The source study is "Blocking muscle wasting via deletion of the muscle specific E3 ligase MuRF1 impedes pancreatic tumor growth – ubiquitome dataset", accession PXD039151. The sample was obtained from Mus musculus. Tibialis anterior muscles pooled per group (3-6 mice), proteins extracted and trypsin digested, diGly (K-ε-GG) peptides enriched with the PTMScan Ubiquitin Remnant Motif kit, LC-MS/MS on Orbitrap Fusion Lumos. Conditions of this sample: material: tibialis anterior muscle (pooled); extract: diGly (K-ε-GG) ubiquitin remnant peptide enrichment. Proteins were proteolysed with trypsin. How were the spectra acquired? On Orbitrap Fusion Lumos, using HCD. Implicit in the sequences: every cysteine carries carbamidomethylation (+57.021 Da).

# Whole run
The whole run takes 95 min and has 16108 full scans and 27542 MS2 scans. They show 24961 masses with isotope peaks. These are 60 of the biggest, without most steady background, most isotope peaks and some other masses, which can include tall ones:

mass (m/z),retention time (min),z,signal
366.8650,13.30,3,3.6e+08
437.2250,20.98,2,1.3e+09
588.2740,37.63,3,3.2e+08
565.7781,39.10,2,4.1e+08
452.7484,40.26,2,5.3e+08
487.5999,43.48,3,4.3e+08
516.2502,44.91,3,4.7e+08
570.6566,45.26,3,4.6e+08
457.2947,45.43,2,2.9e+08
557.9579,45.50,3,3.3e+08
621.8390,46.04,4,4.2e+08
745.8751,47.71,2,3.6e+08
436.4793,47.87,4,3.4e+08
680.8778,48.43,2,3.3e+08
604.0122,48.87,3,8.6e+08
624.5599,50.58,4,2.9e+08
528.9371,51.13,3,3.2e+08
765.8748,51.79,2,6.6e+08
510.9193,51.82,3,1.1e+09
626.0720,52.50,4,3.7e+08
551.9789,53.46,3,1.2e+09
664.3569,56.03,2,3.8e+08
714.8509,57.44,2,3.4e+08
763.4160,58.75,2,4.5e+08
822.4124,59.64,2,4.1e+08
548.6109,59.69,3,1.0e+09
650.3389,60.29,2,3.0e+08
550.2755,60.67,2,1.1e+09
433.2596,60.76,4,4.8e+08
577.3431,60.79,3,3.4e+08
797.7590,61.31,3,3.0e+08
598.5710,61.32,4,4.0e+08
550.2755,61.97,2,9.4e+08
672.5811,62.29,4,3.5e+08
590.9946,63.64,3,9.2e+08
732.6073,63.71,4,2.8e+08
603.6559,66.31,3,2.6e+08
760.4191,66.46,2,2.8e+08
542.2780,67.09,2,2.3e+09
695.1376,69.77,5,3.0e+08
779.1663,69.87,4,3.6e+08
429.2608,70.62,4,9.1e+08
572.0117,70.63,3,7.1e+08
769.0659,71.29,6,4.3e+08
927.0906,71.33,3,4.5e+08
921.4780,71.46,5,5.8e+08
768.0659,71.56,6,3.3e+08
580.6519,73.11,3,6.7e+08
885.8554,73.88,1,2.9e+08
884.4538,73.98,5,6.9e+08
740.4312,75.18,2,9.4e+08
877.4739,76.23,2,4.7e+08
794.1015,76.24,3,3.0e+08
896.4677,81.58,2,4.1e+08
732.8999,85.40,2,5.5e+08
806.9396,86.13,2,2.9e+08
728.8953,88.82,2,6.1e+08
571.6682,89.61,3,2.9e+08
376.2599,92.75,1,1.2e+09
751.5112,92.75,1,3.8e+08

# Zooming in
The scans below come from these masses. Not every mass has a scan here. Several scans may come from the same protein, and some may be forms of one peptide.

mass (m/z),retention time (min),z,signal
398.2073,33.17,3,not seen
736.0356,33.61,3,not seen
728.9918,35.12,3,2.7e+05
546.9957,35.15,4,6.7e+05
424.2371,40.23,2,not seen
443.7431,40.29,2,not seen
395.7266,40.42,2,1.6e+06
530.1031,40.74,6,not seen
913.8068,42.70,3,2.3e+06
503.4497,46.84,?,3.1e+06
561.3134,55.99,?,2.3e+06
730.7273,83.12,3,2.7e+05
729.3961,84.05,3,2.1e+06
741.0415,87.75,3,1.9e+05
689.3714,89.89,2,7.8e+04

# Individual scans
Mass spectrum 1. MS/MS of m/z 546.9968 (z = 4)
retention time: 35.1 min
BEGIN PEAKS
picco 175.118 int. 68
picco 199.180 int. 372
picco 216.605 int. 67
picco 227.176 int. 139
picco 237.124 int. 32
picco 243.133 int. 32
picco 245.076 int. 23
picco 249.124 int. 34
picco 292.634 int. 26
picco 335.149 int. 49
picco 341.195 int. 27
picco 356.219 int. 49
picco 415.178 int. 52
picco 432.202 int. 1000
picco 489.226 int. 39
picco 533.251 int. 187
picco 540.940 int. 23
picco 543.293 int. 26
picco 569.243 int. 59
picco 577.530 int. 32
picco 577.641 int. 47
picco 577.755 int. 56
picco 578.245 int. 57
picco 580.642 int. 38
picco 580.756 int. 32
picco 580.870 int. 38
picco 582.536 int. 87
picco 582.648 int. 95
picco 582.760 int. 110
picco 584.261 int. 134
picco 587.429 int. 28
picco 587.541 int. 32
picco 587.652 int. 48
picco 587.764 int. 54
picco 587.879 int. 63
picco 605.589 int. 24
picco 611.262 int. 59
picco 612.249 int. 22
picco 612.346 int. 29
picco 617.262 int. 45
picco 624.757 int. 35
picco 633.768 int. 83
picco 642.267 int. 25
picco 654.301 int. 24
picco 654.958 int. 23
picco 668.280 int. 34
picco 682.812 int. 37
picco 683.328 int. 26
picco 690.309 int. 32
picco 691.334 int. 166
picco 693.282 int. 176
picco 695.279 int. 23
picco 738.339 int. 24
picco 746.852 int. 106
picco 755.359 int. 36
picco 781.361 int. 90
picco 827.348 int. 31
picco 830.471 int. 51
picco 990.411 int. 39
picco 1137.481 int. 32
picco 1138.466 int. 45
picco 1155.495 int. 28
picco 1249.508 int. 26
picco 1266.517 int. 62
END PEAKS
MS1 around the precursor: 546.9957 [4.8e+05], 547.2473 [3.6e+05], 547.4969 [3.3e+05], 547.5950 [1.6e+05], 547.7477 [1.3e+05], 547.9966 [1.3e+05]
Assignments:
175.118	y1
335.149	y2
432.202	y3
216.605	y3 2+
533.251	y4
693.282	y5
227.176	b2
356.219	b3
654.301	b10 2+
682.812	b11 2+
746.852	b12 2+
415.178	y3-NH3
738.339	b12-NH3 2+
199.180	a2
243.133	IE internal
Peptide call: LIEFYKHESCGQCTPCR
Certainty: 0.99
Source protein: NADH dehydrogenase [ubiquinone] flavoprotein 1, mitochondrial (Ndufv1, Q91YT0)

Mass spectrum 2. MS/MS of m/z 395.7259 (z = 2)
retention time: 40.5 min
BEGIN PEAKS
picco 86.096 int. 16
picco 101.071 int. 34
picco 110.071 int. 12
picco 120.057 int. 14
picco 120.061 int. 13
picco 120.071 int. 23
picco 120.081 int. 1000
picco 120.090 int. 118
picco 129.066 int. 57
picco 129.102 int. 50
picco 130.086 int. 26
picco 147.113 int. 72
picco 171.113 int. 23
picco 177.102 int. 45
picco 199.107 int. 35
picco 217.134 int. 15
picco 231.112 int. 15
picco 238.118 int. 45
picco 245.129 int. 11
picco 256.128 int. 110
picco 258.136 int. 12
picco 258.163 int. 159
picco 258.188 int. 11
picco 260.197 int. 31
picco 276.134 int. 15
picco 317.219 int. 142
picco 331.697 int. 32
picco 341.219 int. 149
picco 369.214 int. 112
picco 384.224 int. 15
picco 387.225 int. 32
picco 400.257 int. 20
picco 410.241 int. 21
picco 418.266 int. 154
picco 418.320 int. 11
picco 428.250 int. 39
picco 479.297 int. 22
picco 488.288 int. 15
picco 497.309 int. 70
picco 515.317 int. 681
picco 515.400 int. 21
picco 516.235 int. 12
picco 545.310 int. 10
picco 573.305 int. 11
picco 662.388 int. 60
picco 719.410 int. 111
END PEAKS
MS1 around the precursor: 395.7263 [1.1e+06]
Assignments:
147.113	y1
260.197	y2
317.219	y3
418.266	y4
515.317	y5
258.163	y5 2+
662.388	y6
331.697	y6 2+
719.410	y7
129.066	b2
276.134	b3
129.102	y1-H2O
130.086	y1-NH3
400.257	y4-H2O
497.309	y5-H2O
101.071	a2
171.113	GL internal
199.107	PT internal
217.134	FP-CO internal
238.118	PTG-H2O internal
245.129	FP internal
256.128	PTG internal
369.214	PTGL internal
86.096	imm L/I
120.081	imm F
Peptide call: AGFPTGLK
Certainty: 0.99
Source protein: NADH dehydrogenase [ubiquinone] flavoprotein 1, mitochondrial (Ndufv1, Q91YT0)

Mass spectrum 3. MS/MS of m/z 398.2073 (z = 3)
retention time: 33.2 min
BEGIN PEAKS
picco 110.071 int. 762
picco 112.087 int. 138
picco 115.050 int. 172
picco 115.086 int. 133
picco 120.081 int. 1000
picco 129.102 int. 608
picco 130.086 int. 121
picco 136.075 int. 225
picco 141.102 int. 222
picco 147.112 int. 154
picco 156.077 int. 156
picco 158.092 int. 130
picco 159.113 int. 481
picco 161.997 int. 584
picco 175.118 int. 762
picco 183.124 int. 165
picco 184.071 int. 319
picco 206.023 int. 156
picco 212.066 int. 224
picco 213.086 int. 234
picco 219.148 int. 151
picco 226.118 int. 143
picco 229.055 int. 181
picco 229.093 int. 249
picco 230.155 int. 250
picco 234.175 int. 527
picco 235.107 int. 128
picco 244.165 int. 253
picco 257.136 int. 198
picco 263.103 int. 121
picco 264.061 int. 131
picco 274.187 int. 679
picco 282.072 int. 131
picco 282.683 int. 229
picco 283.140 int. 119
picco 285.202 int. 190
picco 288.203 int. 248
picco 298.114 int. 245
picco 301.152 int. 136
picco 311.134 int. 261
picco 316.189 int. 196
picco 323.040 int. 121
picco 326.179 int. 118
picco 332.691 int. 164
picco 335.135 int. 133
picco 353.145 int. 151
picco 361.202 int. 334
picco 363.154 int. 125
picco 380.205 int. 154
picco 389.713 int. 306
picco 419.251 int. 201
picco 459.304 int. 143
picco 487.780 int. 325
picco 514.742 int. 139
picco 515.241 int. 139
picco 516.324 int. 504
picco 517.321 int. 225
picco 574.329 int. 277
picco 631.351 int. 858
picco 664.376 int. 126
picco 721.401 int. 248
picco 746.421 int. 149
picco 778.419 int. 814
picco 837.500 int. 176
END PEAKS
Assignments:
175.118	y1
274.187	y2
516.324	y3
631.351	y4
778.419	y5
389.713	y5 2+
229.093	b2
158.092	y1-NH3
212.066	b2-NH3
298.114	b3-H2O
283.140	NSV-H2O internal
301.152	NSV internal
112.087	imm R-NH3
120.081	imm F
Peptide call: NNSVFDK(gg)VR
Certainty: 0.99
Source protein: NEDD4-like E3 ubiquitin-protein ligase WWP1 (Wwp1, Q8BZZ3)

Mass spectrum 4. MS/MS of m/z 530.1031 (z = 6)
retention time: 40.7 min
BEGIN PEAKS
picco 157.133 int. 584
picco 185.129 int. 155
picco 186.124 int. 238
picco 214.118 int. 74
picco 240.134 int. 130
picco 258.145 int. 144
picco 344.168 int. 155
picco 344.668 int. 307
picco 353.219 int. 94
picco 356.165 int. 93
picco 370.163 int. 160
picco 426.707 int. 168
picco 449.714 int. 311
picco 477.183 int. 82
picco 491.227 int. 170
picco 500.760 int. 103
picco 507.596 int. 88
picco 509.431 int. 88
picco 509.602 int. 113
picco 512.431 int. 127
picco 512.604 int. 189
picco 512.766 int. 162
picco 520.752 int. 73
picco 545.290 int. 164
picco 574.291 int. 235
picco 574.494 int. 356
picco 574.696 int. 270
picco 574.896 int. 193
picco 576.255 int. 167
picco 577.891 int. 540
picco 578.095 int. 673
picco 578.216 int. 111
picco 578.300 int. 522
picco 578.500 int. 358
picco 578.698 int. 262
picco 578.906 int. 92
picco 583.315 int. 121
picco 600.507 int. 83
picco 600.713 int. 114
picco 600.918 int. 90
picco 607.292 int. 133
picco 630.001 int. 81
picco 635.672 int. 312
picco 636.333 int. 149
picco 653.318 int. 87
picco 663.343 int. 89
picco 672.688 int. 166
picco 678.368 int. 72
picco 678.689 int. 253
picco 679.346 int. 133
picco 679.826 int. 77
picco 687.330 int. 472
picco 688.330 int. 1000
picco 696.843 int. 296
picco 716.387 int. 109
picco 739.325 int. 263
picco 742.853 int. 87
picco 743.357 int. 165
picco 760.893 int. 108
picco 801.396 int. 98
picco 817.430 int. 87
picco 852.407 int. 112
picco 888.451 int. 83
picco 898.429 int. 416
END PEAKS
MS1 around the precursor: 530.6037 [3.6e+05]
Assignments: none made
Peptide call: unknown

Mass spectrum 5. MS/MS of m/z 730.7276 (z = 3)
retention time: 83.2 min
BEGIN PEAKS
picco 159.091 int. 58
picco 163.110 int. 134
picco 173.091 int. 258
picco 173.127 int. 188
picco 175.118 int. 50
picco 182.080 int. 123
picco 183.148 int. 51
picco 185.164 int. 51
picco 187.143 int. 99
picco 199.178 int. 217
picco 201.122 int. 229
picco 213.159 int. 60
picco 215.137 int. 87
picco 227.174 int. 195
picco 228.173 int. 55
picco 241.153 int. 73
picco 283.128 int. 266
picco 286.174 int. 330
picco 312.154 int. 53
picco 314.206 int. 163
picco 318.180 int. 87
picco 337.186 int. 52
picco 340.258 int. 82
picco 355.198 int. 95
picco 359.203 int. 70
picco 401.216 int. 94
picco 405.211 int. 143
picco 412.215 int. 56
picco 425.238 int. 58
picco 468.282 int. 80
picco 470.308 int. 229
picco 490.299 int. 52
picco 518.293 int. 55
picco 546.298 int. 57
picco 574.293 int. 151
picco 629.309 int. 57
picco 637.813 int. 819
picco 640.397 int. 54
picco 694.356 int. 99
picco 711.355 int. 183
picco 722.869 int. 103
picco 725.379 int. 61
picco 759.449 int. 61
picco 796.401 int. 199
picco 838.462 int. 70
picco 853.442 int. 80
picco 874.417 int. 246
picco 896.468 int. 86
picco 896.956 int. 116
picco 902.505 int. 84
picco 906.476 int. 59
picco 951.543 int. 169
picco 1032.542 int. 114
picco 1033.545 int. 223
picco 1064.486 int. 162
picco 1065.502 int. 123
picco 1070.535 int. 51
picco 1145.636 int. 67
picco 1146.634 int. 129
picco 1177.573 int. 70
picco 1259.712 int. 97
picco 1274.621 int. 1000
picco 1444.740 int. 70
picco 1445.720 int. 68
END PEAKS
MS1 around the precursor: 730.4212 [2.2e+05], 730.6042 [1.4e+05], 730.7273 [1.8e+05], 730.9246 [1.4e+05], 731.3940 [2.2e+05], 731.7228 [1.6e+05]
Assignments:
175.118	y1
359.203	y3
574.293	y5
711.355	y6
874.417	y7
1064.486	y8
1177.573	y9
1274.621	y10
637.813	y10 2+
694.356	y11 2+
1444.740	y12
722.869	y12 2+
796.401	y13 2+
896.468	y15 2+
173.091	b2
286.174	b3
629.309	y10-NH3 2+
468.282	b5-H2O
173.127	LS-CO internal
199.178	LL-CO internal
201.122	LS internal
227.174	LL internal
314.206	LLS internal
318.180	LFG internal
401.216	PLW(kyn) internal
405.211	SLFG internal
159.091	imm W
Peptide call: TALLSLFGIPLW(kyn)YHSQSPR
Certainty: 0.90
Source protein: SUN domain-containing protein 2 (Sun2, Q8BJS4)

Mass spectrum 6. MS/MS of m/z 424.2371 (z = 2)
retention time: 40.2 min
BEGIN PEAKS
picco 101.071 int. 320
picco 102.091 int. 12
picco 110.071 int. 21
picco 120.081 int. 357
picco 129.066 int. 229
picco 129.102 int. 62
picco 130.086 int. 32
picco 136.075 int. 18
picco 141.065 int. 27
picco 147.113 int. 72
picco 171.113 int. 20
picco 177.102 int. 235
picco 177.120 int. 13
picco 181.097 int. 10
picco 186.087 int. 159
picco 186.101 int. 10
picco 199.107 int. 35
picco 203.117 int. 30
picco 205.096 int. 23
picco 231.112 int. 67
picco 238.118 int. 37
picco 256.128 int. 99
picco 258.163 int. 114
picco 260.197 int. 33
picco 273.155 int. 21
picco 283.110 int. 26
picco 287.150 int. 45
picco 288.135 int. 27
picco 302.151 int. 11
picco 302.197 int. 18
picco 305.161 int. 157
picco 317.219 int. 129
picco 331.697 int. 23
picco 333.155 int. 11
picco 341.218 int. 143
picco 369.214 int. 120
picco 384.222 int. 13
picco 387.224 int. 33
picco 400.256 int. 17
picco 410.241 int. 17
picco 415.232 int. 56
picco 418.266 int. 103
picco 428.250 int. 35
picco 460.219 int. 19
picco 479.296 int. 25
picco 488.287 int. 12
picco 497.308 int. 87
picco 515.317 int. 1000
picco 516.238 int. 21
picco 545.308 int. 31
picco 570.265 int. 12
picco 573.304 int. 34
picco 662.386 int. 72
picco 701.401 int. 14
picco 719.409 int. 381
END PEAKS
Compared with scan 2, the neutral mass is about 57.02 Da heavier. The peaks in common include scan 2's y2, y3, y4, y5, y5 2+, y6, y6 2+ and y7. Moved by the same mass: that scan's b2 to 186.087 (b3 here), b3 to 333.155 (b4 here).
Assignments:
147.113	y1
260.197	y2
317.219	y3
418.266	y4
515.317	y5
258.163	y5 2+
662.386	y6
331.697	y6 2+
719.409	y7
129.066	b2
186.087	b3
333.155	b4
129.102	y1-H2O
130.086	y1-NH3
400.256	y4-H2O
497.308	y5-H2O
701.401	y7-H2O
570.265	b7-H2O
101.071	a2
305.161	a4
415.232	precursor-H2O 2+
171.113	GL internal
177.102	GF-CO internal
181.097	PT-H2O internal
199.107	PT internal
205.096	GF internal
238.118	PTG-H2O internal
256.128	PTG internal
302.151	GFP internal
369.214	PTGL internal
120.081	imm F
Peptide call: GAGFPTGLK
Certainty: 0.99
Source protein: NADH dehydrogenase [ubiquinone] flavoprotein 1, mitochondrial (Ndufv1, Q91YT0)

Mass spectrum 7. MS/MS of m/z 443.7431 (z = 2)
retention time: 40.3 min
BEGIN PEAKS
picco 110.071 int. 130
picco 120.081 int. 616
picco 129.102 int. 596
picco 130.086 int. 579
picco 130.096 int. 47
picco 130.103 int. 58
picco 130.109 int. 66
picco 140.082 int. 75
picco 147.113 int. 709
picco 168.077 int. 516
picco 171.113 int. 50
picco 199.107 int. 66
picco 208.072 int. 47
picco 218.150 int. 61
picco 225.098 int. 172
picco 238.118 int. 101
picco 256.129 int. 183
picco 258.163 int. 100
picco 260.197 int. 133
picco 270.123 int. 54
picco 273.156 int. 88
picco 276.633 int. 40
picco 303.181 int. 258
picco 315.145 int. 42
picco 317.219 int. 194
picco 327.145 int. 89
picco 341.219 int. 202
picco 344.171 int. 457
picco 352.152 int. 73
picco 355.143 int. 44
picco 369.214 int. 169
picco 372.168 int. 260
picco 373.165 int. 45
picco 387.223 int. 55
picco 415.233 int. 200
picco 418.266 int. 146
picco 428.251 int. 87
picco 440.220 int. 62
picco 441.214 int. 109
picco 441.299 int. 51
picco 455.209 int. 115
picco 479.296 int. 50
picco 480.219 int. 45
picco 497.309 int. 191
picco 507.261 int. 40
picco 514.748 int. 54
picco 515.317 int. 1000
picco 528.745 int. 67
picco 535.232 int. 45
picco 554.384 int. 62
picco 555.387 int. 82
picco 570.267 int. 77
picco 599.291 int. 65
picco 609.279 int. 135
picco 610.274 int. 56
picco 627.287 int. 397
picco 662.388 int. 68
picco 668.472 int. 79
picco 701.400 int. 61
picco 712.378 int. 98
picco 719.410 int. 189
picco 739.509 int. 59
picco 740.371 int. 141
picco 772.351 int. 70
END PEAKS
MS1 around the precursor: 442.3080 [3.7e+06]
Assignments: none made
Peptide call: not identified

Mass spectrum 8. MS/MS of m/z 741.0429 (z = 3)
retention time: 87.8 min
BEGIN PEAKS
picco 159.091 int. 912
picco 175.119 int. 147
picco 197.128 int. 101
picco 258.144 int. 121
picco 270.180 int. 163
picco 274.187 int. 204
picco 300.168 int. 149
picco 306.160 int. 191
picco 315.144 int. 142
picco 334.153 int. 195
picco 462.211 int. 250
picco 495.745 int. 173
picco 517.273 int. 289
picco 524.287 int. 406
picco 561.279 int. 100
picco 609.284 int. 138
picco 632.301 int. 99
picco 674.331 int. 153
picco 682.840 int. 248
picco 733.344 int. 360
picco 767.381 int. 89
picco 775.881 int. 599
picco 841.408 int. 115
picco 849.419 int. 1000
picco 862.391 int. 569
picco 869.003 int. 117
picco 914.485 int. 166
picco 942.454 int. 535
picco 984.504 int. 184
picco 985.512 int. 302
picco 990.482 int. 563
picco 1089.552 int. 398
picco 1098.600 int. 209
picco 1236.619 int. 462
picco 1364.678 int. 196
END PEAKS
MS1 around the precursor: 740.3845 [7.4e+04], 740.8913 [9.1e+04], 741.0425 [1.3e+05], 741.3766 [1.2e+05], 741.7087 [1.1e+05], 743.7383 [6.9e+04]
Assignments:
175.119	y1
274.187	y2
517.273	y4
632.301	y5
733.344	y6
862.391	y7
990.482	y8
495.745	y8 2+
1089.552	y9
1236.619	y10
1364.678	y11
682.840	y11 2+
775.881	y12 2+
849.419	y13 2+
942.454	y14 2+
524.287	b4
674.331	y11-NH3 2+
197.128	a2
258.144	KE internal
300.168	IW internal
306.160	WF-CO internal
315.144	WQ internal
334.153	WF internal
462.211	FWQ internal
561.279	WQFV internal
609.284	FWQF internal
159.091	imm W
Peptide call: (pyro)-QIIWFWQFVKETDNEVR
Certainty: 0.99
Source protein: NEDD4-like E3 ubiquitin-protein ligase WWP1 (Wwp1, Q8BZZ3)

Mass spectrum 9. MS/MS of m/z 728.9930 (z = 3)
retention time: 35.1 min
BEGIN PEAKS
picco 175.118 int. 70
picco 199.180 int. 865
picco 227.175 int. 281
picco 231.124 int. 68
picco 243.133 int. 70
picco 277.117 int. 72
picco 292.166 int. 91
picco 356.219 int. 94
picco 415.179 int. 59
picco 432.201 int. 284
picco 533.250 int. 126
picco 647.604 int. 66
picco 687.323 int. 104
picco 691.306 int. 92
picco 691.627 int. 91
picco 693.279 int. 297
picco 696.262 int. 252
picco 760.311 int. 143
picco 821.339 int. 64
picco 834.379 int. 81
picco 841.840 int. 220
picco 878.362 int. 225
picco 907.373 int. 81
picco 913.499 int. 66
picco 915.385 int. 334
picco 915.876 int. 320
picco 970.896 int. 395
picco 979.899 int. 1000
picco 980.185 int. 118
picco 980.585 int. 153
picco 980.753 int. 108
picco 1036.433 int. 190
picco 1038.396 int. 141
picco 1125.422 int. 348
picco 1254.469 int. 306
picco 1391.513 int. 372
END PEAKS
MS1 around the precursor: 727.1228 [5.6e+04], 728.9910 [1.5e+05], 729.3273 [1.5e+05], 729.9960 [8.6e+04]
Same neutral mass as scan 1, at another charge and at about the same time. The peaks in common include that scan's b2, b3, y1, y3, y4 and y5.
Assignments:
175.118	y1
432.201	y3
533.250	y4
693.279	y5
821.339	y6
878.362	y7
1038.396	y8
1125.422	y9
1254.469	y10
1391.513	y11
696.262	y11 2+
760.311	y12 2+
841.840	y13 2+
915.385	y14 2+
979.899	y15 2+
1036.433	y16 2+
227.175	b2
356.219	b3
415.179	y3-NH3
970.896	y15-H2O 2+
913.499	b7-H2O
199.180	a2
243.133	IE internal
277.117	EF internal
292.166	YK internal
Peptide call: LIEFYKHESCGQCTPCR
Certainty: 0.99
Source protein: NADH dehydrogenase [ubiquinone] flavoprotein 1, mitochondrial (Ndufv1, Q91YT0)

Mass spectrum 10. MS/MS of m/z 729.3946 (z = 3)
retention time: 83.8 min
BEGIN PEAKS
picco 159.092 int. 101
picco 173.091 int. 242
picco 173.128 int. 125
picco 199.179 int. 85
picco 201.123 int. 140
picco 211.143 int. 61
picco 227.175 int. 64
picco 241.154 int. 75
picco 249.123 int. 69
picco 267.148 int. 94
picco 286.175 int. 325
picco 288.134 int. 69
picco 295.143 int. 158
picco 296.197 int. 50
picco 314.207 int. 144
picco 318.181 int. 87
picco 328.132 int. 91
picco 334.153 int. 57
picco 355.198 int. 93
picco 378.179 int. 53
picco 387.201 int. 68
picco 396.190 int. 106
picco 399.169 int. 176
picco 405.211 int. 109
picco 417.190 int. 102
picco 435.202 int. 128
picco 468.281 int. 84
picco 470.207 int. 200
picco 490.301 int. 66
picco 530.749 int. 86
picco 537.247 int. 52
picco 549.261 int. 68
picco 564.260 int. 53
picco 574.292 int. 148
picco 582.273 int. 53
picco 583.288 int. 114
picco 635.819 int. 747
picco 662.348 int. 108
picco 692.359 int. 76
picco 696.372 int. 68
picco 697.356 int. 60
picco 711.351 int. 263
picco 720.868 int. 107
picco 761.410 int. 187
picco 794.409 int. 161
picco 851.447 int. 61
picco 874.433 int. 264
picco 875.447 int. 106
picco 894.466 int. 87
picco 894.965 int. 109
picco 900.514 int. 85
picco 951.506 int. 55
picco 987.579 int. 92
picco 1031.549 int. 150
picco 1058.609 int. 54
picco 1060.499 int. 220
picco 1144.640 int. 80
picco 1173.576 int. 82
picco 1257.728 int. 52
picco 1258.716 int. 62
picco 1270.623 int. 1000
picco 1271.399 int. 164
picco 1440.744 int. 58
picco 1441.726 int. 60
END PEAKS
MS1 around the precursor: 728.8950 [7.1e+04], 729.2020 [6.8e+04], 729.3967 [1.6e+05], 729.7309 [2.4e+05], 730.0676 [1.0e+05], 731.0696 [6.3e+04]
Compared with scan 5, the neutral mass is about 4.00 Da lighter. Recurring here: scan 5's b2, b3, y5 and y6. Shifted by that mass, divided by the ion's charge: that scan's y8 to 1060.499, y9 to 1173.576, y10 to 1270.623, y10 2+ to 635.819, y11 2+ to 692.359.
Assignments:
574.292	y5
711.351	y6
1060.499	y8
530.749	y8 2+
1173.576	y9
1270.623	y10
635.819	y10 2+
692.359	y11 2+
1440.744	y12
720.868	y12 2+
794.409	y13 2+
894.466	y15 2+
173.091	b2
286.175	b3
468.281	b5-H2O
173.128	LS-CO internal
199.179	LL-CO internal
201.123	LS internal
211.143	IP internal
227.175	LL internal
296.197	LLS-H2O internal
314.207	LLS internal
318.181	LFG internal
405.211	SLFG internal
159.092	imm W
894.965	y15 2+ isotope
Peptide call: TALLSLFGIPLWYHSQSPR
Certainty: 0.99
Source protein: SUN domain-containing protein 2 (Sun2, Q8BJS4)

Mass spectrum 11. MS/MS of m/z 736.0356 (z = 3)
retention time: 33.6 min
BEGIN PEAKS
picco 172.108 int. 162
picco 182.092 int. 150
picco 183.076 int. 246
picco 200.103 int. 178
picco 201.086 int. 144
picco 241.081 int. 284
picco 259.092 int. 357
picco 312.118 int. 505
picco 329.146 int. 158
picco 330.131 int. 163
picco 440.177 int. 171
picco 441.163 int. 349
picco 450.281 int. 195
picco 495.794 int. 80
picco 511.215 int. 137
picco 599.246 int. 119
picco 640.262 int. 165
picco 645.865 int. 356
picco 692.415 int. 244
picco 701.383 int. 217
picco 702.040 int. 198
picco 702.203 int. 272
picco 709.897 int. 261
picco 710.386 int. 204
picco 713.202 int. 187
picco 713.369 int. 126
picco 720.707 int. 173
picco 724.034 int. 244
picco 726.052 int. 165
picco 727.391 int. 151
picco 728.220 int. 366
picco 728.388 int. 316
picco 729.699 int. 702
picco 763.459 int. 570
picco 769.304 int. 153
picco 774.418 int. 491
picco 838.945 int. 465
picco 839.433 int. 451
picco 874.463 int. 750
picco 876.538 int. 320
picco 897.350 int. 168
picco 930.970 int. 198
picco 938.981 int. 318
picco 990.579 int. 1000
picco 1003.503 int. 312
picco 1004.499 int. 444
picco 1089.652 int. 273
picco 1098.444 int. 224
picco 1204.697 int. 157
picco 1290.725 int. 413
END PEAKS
Assignments: none made
Peptide call: no confident match

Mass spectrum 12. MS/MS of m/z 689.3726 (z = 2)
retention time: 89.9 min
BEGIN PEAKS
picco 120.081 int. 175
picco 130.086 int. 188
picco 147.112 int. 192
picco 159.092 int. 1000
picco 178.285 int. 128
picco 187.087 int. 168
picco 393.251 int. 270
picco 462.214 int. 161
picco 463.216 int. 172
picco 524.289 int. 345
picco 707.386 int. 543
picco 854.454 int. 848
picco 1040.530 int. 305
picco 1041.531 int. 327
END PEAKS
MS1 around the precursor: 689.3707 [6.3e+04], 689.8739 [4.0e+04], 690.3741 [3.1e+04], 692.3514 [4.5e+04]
Assignments:
147.112	y1
393.251	y3
707.386	y5
854.454	y6
1040.530	y7
524.289	b4
130.086	y1-NH3
462.214	FWQ internal
120.081	imm F
159.092	imm W
1041.531	y7 isotope
Peptide call: (pyro)-QIIWFWQFVK
Certainty: 0.99
Source protein: NEDD4-like E3 ubiquitin-protein ligase WWP1 (Wwp1, Q8BZZ3)

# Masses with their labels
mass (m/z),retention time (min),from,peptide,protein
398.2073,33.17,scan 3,NNSVFDK(gg)VR,Wwp1
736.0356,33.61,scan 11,not assigned,-
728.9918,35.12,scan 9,LIEFYKHESCGQCTPCR,Ndufv1
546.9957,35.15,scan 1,LIEFYKHESCGQCTPCR,Ndufv1
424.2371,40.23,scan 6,GAGFPTGLK,Ndufv1
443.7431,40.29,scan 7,not assigned,-
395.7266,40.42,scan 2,AGFPTGLK,Ndufv1
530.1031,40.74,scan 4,not assigned,-
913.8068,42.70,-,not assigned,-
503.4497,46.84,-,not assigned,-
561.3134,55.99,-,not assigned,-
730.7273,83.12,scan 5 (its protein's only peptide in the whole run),TALLSLFGIPLW(kyn)YHSQSPR,Sun2 (rests on one peptide)
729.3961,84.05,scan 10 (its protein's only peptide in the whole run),TALLSLFGIPLWYHSQSPR,Sun2 (rests on one peptide)
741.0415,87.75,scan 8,(pyro)-QIIWFWQFVKETDNEVR,Wwp1
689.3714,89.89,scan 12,(pyro)-QIIWFWQFVK,Wwp1

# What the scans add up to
- Scans 1, 2, 6 and 9: 3 peptides of NADH dehydrogenase [ubiquinone] flavoprotein 1, mitochondrial (Ndufv1, Q91YT0). These scans cover residues 90-98 and 370-386 of its 464 residues.
- Scans 3, 8 and 12: 3 peptides of NEDD4-like E3 ubiquitin-protein ligase WWP1 (Wwp1, Q8BZZ3). These scans cover residues 318-326 and 823-839 of its 918 residues.